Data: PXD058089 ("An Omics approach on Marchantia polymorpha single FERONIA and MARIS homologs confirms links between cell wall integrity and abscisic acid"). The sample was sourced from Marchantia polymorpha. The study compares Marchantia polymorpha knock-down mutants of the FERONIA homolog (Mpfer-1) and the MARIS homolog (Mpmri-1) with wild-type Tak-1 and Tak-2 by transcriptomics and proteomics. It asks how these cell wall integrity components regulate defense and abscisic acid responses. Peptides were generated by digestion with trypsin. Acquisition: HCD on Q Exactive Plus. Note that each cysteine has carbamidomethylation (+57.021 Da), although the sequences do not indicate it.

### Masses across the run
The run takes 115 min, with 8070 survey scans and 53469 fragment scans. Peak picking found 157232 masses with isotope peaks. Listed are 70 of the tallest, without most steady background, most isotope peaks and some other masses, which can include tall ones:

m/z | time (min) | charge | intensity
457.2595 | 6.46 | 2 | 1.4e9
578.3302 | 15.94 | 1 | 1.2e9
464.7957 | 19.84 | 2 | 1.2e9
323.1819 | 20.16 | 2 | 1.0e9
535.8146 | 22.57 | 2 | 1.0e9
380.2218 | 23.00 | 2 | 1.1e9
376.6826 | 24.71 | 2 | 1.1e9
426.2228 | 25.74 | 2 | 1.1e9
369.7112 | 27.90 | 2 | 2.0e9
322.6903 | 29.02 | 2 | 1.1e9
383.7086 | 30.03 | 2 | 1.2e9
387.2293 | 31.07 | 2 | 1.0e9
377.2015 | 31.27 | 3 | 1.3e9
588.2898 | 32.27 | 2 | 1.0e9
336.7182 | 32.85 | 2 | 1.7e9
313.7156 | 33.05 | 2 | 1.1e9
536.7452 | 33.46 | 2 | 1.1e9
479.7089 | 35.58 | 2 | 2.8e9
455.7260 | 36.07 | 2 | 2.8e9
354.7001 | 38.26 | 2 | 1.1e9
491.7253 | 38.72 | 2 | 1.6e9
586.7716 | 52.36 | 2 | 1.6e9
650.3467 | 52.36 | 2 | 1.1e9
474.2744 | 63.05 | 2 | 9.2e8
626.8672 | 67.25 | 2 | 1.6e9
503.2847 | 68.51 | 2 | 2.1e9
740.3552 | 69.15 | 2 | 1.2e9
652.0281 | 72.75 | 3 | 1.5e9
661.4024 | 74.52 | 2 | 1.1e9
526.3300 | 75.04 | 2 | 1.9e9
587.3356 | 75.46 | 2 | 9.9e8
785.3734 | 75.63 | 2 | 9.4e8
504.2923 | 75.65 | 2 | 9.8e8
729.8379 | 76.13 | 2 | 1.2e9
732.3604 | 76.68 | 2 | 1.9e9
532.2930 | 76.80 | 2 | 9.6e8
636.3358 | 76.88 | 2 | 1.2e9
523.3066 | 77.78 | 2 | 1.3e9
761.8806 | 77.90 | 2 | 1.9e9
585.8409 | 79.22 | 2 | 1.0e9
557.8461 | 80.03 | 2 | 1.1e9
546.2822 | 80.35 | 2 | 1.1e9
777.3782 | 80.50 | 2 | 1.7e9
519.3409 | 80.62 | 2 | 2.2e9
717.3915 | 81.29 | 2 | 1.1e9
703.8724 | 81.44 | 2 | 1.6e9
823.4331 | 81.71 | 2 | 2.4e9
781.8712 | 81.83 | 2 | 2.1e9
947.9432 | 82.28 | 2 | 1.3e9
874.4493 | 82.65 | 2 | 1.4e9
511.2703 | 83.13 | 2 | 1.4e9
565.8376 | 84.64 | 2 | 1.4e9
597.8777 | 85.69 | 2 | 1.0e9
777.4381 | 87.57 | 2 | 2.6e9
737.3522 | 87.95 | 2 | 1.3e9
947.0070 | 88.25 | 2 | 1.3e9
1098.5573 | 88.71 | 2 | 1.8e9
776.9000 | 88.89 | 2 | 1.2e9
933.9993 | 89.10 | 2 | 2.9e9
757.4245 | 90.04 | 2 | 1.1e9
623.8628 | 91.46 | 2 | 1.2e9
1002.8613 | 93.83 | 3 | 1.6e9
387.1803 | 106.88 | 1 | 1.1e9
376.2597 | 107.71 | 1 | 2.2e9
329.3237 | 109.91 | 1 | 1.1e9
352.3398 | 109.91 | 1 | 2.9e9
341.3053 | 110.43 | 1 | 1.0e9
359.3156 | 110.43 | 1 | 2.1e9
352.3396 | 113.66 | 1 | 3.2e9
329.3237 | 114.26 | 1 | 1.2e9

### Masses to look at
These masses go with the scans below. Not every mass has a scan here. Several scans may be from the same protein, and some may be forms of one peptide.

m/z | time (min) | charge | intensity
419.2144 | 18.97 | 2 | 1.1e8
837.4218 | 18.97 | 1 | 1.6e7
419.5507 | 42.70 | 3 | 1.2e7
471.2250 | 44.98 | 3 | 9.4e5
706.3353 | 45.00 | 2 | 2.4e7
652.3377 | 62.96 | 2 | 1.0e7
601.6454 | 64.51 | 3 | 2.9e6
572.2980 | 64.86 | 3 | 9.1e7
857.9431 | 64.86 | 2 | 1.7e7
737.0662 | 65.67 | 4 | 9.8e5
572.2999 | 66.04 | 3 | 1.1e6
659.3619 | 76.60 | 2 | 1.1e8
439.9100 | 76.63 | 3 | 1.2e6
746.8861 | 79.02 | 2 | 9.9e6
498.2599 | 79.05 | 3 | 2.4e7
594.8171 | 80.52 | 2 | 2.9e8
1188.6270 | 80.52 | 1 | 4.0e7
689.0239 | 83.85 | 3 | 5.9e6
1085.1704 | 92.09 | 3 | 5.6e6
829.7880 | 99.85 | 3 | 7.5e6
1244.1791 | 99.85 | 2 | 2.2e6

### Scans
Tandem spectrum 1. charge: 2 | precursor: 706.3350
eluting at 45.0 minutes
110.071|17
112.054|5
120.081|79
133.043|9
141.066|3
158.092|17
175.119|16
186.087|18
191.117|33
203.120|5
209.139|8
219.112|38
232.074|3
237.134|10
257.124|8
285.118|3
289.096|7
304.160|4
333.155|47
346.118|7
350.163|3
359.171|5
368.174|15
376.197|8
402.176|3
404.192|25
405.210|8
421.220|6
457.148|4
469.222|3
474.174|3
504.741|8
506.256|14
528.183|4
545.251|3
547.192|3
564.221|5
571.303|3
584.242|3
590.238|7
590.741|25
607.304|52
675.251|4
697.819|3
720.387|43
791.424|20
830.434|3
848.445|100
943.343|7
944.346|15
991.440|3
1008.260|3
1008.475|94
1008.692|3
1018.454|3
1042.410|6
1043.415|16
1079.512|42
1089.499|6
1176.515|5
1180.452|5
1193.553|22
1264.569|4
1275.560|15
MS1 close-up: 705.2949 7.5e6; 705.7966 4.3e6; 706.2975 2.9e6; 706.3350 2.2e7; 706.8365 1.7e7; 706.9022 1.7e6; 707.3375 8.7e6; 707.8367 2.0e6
Peptide matches:
* FANACGAITTTER: 0.99
Source protein: fructokinase (AXG93_285s1090, A0A176VSY5)
Ion assignments:
175.12,y1
304.16,y2
405.21,y3
506.26,y4
607.30,y5
720.39,y6
791.42,y7
848.45,y8
1008.48,y9
504.74,y9++
1079.51,y10
1193.55,y11
219.11,b2
333.16,b3
404.19,b4
564.22,b5
158.09,y1-NH3
830.43,y8-H2O
991.44,y9-NH3
547.19,b5-NH3
675.25,b7-NH3
191.12,a2
376.20,a4
697.82,p-NH3++
186.09,internal AN
232.07,internal AC
257.12,internal ANA
289.10,internal ACG
346.12,internal NAC
402.18,internal CGAI
120.08,F immonium
133.04,C(cam) immonium
Further peaks fit a co-eluting peptide: MVHVEDDDMYR (2+), giving b3 368.17, y3 469.22, y7 943.34, y8 1042.41

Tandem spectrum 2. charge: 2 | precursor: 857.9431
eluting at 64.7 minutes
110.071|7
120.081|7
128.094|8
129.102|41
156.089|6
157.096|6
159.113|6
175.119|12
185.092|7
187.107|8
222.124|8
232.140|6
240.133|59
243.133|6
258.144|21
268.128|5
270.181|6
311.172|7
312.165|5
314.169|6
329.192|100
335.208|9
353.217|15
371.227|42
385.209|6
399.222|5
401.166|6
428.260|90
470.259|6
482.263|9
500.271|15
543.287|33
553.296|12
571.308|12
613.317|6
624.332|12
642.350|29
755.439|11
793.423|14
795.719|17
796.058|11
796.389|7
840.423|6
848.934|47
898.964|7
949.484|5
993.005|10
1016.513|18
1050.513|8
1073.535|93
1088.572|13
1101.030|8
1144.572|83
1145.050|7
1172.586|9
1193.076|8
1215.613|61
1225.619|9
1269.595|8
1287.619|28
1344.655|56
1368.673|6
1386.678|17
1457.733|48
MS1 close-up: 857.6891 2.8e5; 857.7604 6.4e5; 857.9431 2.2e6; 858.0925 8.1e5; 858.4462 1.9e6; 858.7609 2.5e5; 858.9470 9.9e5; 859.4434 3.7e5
Peptide matches:
* EKLEAAGCTLVDVPGR: 0.99
Source protein: Large ribosomal subunit protein uL15/eL18 domain-containing protein (AXG93_1864s1060, A0A176WPF5)
Ion assignments:
175.12,y1
232.14,y2
329.19,y3
428.26,y4
543.29,y5
755.44,y7
1016.51,y9
1144.57,y11
1215.61,y12
1344.66,y13
1457.73,y14
793.42,y15++
258.14,b2
371.23,b3
500.27,b4
571.31,b5
642.35,b6
1073.54,b10
1172.59,b11
1287.62,b12
1386.68,b13
312.17,y3-NH3
240.13,b2-H2O
353.22,b3-H2O
482.26,b4-H2O
553.30,b5-H2O
624.33,b6-H2O
1368.67,b13-H2O
848.93,p-H2O++
243.13,internal LE
314.17,internal LEA
385.21,internal LEAA

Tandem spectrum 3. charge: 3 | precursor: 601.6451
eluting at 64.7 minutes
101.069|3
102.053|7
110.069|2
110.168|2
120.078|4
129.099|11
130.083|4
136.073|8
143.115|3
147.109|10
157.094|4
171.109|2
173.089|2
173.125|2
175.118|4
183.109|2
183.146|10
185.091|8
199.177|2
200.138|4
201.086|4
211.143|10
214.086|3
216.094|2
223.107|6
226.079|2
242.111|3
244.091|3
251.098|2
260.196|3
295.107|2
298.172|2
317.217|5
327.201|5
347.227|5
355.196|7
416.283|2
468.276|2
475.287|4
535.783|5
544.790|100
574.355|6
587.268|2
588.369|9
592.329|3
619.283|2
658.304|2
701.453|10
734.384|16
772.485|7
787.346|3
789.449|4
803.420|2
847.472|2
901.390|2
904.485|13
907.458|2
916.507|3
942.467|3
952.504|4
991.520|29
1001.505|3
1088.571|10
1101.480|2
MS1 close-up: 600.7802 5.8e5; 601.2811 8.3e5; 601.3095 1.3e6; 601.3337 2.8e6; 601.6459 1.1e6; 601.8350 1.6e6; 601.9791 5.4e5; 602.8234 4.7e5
Peptide matches: no reliable match

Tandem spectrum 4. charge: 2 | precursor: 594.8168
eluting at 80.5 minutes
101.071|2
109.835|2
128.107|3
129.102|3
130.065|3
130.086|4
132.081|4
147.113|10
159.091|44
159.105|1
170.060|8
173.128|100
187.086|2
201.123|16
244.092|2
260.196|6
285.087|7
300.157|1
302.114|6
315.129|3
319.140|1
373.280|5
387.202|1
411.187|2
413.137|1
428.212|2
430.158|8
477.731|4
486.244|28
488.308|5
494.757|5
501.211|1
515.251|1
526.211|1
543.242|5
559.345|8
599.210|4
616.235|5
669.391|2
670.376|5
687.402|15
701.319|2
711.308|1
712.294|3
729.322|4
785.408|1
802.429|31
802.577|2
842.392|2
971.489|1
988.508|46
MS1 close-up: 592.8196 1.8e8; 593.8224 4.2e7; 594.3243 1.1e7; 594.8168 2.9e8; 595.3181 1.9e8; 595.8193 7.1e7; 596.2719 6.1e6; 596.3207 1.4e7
Peptide matches:
* SIWDQADIIK: 0.99
Source protein: fructokinase (AXG93_285s1090, A0A176VSY5)
Ion assignments:
147.11,y1
260.20,y2
373.28,y3
488.31,y4
559.35,y5
687.40,y6
802.43,y7
988.51,y8
494.76,y8++
201.12,b2
387.20,b3
701.32,b6
129.10,y1-H2O
130.09,y1-NH3
669.39,y6-H2O
670.38,y6-NH3
785.41,y7-NH3
971.49,y8-NH3
486.24,y8-NH3++
173.13,a2
244.09,internal DQ
300.16,internal ADI
302.11,internal WD
315.13,internal DQA
428.21,internal QADI
430.16,internal DQAD
501.21,internal WDQA
101.07,Q immonium
159.09,W immonium

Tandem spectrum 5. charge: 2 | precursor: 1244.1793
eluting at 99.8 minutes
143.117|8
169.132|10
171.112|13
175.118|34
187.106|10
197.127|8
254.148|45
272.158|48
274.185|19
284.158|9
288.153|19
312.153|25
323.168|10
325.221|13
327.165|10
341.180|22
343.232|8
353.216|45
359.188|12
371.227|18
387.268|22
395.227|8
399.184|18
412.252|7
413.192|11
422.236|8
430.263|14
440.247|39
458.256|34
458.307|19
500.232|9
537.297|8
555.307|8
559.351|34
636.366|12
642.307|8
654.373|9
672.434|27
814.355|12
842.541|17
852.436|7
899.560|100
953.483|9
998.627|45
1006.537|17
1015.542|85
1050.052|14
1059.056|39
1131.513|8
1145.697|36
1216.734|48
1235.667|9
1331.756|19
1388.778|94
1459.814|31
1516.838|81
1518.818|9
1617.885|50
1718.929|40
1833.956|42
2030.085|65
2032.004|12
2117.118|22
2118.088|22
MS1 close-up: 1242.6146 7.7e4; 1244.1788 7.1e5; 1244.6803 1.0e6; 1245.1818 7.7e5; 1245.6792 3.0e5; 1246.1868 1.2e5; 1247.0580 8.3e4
Peptide matches:
* GLTVSPVDTTGAGDAFVGGLLTALVR: 0.99
Source protein: fructokinase (AXG93_285s1090, A0A176VSY5)
Ion assignments:
175.12,y1
274.19,y2
387.27,y3
458.31,y4
559.35,y5
672.43,y6
842.54,y8
899.56,y9
998.63,y10
1145.70,y11
1216.73,y12
1331.76,y13
1388.78,y14
1459.81,y15
1516.84,y16
1617.89,y17
1718.93,y18
1833.96,y19
2030.09,y21
1015.54,y21++
2117.12,y22
1059.06,y22++
171.11,b2
272.16,b3
371.23,b4
458.26,b5
555.31,b6
654.37,b7
1006.54,y21-H2O++
1050.05,y22-H2O++
254.15,b3-H2O
353.22,b4-H2O
440.25,b5-H2O
537.30,b6-H2O
636.37,b7-H2O
852.44,b9-H2O
953.48,b10-H2O
143.12,a2
343.23,a4
430.26,a5
169.13,internal PV-CO
187.11,internal VS
197.13,internal PV
284.16,internal VSP
288.15,internal TVS
312.15,internal PVD
399.18,internal SPVD

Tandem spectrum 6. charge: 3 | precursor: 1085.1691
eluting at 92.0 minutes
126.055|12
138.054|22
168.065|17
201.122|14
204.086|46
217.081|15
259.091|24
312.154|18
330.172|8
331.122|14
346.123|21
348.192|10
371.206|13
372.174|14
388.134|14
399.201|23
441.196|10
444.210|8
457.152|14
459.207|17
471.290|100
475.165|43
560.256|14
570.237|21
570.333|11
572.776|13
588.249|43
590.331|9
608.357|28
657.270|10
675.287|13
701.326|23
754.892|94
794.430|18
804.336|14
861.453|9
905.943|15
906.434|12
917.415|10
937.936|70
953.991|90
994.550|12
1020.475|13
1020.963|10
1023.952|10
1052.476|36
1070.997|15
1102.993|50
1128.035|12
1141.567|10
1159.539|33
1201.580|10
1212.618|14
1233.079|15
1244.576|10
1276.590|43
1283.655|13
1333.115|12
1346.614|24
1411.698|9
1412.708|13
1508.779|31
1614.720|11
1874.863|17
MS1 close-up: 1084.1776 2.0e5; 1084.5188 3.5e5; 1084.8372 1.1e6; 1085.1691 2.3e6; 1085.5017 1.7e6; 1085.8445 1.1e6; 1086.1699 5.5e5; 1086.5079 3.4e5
Peptide matches:
* ISEEEISFLTGGDPYSDEAAM[Oxidation]SLWHPNLK picked at isotope +1: 0.99
Source protein: fructokinase (AXG93_285s1090, A0A176VSY5)
Ion assignments:
471.29,y4
608.36,y5
794.43,y6
994.55,y8
1141.57,y9
1212.62,y10
1283.66,y11
1412.71,y12
1874.86,y16
937.94,y16++
1023.95,y18++
1052.48,y19++
1102.99,y20++
1159.54,y21++
1233.08,y22++
1276.59,y23++
1333.12,y24++
201.12,b2
330.17,b3
459.21,b4
588.25,b5
701.33,b6
905.94,y16-CH4SO++
1020.48,y19-CH4SO++
1071.00,y20-CH4SO++
312.15,b3-H2O
441.20,b4-H2O
570.24,b5-H2O
917.42,b8-H2O
560.26,a5
217.08,internal SE
259.09,internal EE
331.12,internal TGGD
346.12,internal SEE
348.19,internal ISF
372.17,internal EEI
388.13,internal EEE
475.17,internal SEEE

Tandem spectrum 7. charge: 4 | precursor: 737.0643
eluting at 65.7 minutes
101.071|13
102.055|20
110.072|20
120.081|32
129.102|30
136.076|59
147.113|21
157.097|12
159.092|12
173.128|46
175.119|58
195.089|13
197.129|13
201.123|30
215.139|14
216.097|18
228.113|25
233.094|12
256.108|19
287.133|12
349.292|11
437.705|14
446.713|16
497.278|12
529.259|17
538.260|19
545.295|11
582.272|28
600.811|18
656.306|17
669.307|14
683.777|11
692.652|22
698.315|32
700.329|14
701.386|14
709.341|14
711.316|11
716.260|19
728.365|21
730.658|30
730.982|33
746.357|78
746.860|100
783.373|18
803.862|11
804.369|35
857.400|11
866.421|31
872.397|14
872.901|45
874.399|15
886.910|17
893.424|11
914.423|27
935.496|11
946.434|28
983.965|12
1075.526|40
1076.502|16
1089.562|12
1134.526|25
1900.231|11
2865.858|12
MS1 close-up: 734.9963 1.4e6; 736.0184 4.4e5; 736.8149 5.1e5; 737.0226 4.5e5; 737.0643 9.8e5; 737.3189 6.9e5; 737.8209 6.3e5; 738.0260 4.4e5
Peptide matches: none found

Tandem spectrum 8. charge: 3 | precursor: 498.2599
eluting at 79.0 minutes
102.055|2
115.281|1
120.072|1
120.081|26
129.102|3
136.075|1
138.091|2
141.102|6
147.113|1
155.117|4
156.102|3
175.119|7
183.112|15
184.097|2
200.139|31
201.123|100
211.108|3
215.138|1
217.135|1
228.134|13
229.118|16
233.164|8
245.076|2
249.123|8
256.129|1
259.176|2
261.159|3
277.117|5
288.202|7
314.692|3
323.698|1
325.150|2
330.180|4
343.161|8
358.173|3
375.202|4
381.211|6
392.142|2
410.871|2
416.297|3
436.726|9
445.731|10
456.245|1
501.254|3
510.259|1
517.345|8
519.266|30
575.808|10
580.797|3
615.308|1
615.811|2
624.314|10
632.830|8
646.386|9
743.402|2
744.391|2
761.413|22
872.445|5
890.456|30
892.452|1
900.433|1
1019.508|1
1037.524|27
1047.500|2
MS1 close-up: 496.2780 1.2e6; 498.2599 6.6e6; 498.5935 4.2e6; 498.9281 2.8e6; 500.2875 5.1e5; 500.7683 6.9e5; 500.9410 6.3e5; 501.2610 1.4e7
Peptide matches:
* DLNLFEDETKLR: 0.99
Source protein: fructokinase (AXG93_285s1090, A0A176VSY5)
Ion assignments:
175.12,y1
288.20,y2
416.30,y3
517.35,y4
259.18,y4++
646.39,y5
323.70,y5++
761.41,y6
381.21,y6++
890.46,y7
445.73,y7++
1037.52,y8
519.27,y8++
575.81,y9++
632.83,y10++
229.12,b2
343.16,b3
456.25,b4
200.14,y3-NH3++
314.69,y5-H2O++
743.40,y6-H2O
744.39,y6-NH3
872.45,y7-H2O
436.73,y7-H2O++
1019.51,y8-H2O
510.26,y8-H2O++
624.31,y10-NH3++
211.11,b2-H2O
325.15,b3-H2O
201.12,a2
228.13,internal LN
233.16,internal LF-CO
245.08,internal ED
249.12,internal FE-CO
261.16,internal LF
277.12,internal FE
375.20,internal NLF
392.14,internal FED
102.06,E immonium
120.08,F immonium

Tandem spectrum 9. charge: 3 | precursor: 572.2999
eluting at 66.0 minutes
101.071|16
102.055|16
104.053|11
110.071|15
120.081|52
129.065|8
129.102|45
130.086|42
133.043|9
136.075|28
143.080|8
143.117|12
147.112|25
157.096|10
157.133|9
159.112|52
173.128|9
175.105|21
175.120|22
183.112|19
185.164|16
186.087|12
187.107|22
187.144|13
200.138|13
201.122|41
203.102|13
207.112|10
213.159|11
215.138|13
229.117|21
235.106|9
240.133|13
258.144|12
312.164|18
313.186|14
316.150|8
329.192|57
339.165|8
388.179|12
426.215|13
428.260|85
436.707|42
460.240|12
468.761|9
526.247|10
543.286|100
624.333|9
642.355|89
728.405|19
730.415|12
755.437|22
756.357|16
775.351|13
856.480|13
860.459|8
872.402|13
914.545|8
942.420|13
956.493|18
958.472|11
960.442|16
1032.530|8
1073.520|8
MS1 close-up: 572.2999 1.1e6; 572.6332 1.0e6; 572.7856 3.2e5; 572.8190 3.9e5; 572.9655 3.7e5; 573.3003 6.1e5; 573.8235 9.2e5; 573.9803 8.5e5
The same neutral mass as scan 2, at another charge. The peaks in common include that scan's b2, b10, y1, y3, y4, y5 and y7.
Peptide matches:
* EKLEAAGCTLVDVPGR: 0.99
Source protein: Large ribosomal subunit protein uL15/eL18 domain-containing protein (AXG93_1864s1060, A0A176WPF5)
Ion assignments:
175.12,y1
329.19,y3
428.26,y4
543.29,y5
755.44,y7
856.48,y8
258.14,b2
960.44,b9
1073.52,b10
312.16,y3-NH3
240.13,b2-H2O
624.33,b6-H2O
102.06,a1
133.04,C(cam) immonium

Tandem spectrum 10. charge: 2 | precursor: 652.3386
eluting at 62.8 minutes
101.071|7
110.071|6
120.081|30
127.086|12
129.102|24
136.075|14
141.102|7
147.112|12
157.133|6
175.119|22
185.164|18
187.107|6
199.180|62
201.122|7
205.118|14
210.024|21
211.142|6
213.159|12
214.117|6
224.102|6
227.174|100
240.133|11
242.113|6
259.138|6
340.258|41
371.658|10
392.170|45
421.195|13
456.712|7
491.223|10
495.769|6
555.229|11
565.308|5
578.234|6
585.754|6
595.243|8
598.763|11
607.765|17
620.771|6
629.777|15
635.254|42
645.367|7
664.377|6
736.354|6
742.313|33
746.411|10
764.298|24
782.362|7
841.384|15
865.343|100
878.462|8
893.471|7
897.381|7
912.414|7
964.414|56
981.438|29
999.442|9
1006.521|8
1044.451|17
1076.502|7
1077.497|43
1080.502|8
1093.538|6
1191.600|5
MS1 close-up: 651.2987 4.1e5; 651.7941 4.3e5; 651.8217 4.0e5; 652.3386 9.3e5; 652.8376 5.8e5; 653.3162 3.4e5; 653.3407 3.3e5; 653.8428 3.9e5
Peptide matches:
* LLLVTEGAN[Deamidated]GCR: 0.98
Source protein: fructokinase (AXG93_285s1090, A0A176VSY5)
Ion assignments:
175.12,y1
392.17,y3
578.23,y5
635.25,y6
764.30,y7
865.34,y8
964.41,y9
1077.50,y10
227.17,b2
340.26,b3
199.18,a2
185.16,internal LV-CO
201.12,internal VT
213.16,internal LV

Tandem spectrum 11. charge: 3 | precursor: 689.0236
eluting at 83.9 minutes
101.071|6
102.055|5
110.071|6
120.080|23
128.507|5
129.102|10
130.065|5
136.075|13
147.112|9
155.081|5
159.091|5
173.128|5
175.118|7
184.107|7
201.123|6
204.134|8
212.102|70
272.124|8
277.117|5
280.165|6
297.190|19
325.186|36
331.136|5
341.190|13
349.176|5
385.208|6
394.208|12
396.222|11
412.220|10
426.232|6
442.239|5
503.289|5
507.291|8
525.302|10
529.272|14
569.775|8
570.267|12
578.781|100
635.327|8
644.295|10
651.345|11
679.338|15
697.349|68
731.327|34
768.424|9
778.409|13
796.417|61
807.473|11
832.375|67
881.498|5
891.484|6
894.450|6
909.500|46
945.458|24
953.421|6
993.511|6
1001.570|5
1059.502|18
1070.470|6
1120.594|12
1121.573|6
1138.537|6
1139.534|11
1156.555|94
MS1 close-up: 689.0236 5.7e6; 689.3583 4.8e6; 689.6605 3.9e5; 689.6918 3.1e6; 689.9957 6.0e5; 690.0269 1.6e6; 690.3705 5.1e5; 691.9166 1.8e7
Peptide matches:
* PGGLSLGDVIPNITSDSTHGK: 0.99
Source protein: Peroxiredoxin (AXG93_1487s1140, A0A176WN47)
Ion assignments:
147.11,y1
204.13,y2
341.19,y3
442.24,y4
529.27,y5
644.30,y6
731.33,y7
832.38,y8
945.46,y9
1059.50,y10
1156.56,y11
578.78,y11++
635.33,y12++
155.08,b2
212.10,b3
325.19,b4
412.22,b5
525.30,b6
697.35,b8
796.42,b9
909.50,b10
1120.59,b12
129.10,y1-H2O
1138.54,y11-H2O
1139.53,y11-NH3
569.78,y11-H2O++
570.27,y11-NH3++
394.21,b5-H2O
507.29,b6-H2O
679.34,b8-H2O
778.41,b9-H2O
891.48,b10-H2O
184.11,a3
297.19,a4
768.42,a9
173.13,internal LS-CO
201.12,internal LS
272.12,internal GDV
385.21,internal LGDV
426.23,internal PNIT
110.07,H immonium

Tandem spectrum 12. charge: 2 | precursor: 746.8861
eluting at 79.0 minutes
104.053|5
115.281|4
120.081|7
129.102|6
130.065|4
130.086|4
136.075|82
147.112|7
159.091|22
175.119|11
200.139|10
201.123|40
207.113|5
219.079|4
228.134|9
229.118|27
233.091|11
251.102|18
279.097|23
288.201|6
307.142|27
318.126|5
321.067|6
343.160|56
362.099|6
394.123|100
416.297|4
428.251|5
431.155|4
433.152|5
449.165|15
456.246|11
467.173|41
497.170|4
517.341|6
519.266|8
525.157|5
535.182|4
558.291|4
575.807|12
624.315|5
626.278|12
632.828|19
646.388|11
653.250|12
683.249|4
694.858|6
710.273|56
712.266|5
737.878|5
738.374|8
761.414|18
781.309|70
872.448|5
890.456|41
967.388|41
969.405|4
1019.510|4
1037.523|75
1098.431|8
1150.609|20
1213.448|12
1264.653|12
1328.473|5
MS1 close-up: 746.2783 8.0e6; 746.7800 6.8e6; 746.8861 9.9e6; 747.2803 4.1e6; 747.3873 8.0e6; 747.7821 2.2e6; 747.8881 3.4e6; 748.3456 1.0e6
The same neutral mass as scan 8, in a different charge state and at about the same time. Recurring here: scan 8's y4, y5, y6, y7, y8, y8++, y9++ and y10++.
Peptide matches:
* DLNLFEDETKLR: 0.99
Source protein: fructokinase (AXG93_285s1090, A0A176VSY5)
Ion assignments:
175.12,y1
288.20,y2
416.30,y3
517.34,y4
646.39,y5
761.41,y6
890.46,y7
1037.52,y8
519.27,y8++
1150.61,y9
575.81,y9++
1264.65,y10
632.83,y10++
229.12,b2
343.16,b3
456.25,b4
872.45,y7-H2O
1019.51,y8-H2O
624.32,y10-NH3++
201.12,a2
428.25,a4
737.88,p-H2O++
738.37,p-NH3++
120.08,F immonium
Further peaks fit a co-eluting peptide: YDDMWAGWCCK (2+), giving y1 147.11, b2 279.10, y2 307.14, b3 394.12, y3 467.17, y4 653.25, y5 710.27, y6 781.31, y7 967.39, y8 1098.43, y9 1213.45

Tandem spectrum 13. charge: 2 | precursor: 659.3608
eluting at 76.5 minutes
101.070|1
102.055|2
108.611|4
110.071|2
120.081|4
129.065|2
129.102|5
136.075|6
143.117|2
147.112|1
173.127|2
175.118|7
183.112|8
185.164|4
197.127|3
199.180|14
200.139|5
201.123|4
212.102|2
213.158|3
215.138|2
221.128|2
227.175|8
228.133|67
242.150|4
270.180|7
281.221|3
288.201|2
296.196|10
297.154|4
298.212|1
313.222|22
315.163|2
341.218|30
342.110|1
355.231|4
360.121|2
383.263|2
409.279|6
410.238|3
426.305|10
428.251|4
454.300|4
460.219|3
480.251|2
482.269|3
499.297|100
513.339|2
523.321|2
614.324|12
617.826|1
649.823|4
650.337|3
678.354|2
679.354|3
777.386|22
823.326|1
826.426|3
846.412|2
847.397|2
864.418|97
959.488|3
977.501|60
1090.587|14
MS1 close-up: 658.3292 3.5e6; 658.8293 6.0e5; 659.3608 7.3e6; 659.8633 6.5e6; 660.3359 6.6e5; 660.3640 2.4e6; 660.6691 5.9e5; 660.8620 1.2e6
Peptide matches:
* AGVLLSYDPNLR: 0.99
Source protein: fructokinase (AXG93_285s1090, A0A176VSY5)
Ion assignments:
175.12,y1
288.20,y2
499.30,y4
614.32,y5
777.39,y6
864.42,y7
977.50,y8
1090.59,y9
129.07,b2
228.13,b3
341.22,b4
454.30,b5
482.27,y4-NH3
846.41,y7-H2O
847.40,y7-NH3
959.49,y8-H2O
480.25,y8-H2O++
523.32,b6-H2O
101.07,a2
200.14,a3
313.22,a4
426.31,a5
173.13,internal LS-CO
183.11,internal LS-H2O
185.16,internal VL-CO
199.18,internal LL-CO
201.12,internal LS
212.10,internal PN
213.16,internal VL
227.18,internal LL
270.18,internal GVL
383.26,internal GVLL
136.08,Y immonium

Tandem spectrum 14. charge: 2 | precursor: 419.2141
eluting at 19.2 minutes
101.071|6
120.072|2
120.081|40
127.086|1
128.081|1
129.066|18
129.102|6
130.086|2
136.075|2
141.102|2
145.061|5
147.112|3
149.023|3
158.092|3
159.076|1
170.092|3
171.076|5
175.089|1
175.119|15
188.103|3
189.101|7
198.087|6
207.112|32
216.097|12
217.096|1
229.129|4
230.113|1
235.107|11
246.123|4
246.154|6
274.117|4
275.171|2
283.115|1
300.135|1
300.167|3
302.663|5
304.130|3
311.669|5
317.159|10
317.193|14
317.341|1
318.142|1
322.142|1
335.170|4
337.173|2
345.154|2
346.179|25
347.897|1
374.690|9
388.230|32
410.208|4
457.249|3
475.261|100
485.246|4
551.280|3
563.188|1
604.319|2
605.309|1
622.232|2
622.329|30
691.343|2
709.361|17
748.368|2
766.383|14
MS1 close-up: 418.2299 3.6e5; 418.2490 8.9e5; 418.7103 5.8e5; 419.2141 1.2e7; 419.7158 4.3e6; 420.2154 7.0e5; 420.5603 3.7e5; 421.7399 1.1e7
Peptide matches:
* AGSFSAAAR: 0.99
Source protein: Large ribosomal subunit protein uL15/eL18 domain-containing protein (AXG93_1864s1060, A0A176WPF5)
Ion assignments:
175.12,y1
246.15,y2
317.19,y3
388.23,y4
475.26,y5
622.33,y6
311.67,y6++
709.36,y7
766.38,y8
129.07,b2
216.10,b3
158.09,y1-NH3
229.13,y2-NH3
300.17,y3-NH3
457.25,y5-H2O
604.32,y6-H2O
302.66,y6-H2O++
346.18,y7-H2O++
748.37,y8-H2O
374.69,y8-H2O++
198.09,b3-H2O
345.15,b4-H2O
101.07,a2
188.10,a3
410.21,p-H2O++
145.06,internal GS
159.08,internal SA
207.11,internal SF-CO
217.10,internal SF-H2O
230.11,internal SAA
235.11,internal SF
304.13,internal SFS-H2O
322.14,internal SFS
120.08,F immonium

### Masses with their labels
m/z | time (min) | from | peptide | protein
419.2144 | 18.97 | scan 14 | AGSFSAAAR | Large ribosomal subunit protein uL15/eL18 domain-containing protein (A0A176WPF5)
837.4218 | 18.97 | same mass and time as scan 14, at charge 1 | AGSFSAAAR | Large ribosomal subunit protein uL15/eL18 domain-containing protein (A0A176WPF5)
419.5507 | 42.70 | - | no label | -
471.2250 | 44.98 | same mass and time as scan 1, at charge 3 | FANACGAITTTER | fructokinase (A0A176VSY5)
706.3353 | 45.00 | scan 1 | FANACGAITTTER | fructokinase (A0A176VSY5)
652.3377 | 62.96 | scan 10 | LLLVTEGAN[Deamidated]GCR | fructokinase (A0A176VSY5)
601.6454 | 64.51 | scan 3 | no label | -
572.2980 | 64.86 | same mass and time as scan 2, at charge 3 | EKLEAAGCTLVDVPGR | Large ribosomal subunit protein uL15/eL18 domain-containing protein (A0A176WPF5)
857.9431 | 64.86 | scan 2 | EKLEAAGCTLVDVPGR | Large ribosomal subunit protein uL15/eL18 domain-containing protein (A0A176WPF5)
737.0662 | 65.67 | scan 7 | no label | -
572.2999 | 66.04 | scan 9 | EKLEAAGCTLVDVPGR | Large ribosomal subunit protein uL15/eL18 domain-containing protein (A0A176WPF5)
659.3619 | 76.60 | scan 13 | AGVLLSYDPNLR | fructokinase (A0A176VSY5)
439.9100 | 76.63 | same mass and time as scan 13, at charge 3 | AGVLLSYDPNLR | fructokinase (A0A176VSY5)
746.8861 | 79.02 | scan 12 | DLNLFEDETKLR | fructokinase (A0A176VSY5)
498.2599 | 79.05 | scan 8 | DLNLFEDETKLR | fructokinase (A0A176VSY5)
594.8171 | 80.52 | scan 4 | SIWDQADIIK | fructokinase (A0A176VSY5)
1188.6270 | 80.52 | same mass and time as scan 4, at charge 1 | SIWDQADIIK | fructokinase (A0A176VSY5)
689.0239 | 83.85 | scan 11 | PGGLSLGDVIPNITSDSTHGK | Peroxiredoxin (A0A176WN47)
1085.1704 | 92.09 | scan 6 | ISEEEISFLTGGDPYSDEAAM[Oxidation]SLWHPNLK picked at isotope +1 | fructokinase (A0A176VSY5)
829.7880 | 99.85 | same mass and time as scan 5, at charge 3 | GLTVSPVDTTGAGDAFVGGLLTALVR | fructokinase (A0A176VSY5)
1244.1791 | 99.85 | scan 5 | GLTVSPVDTTGAGDAFVGGLLTALVR | fructokinase (A0A176VSY5)

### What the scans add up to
- Scans 1, 4, 5, 6, 8, 10, 12 and 13: 7 peptides of fructokinase (AXG93_285s1090, A0A176VSY5). These scans cover residues 363-374, 390-440, 452-489 and 494-506 of its 527 residues.
- Scans 2, 9 and 14: 2 peptides of Large ribosomal subunit protein uL15/eL18 domain-containing protein (AXG93_1864s1060, A0A176WPF5). These scans cover residues 214-238 of its 268 residues.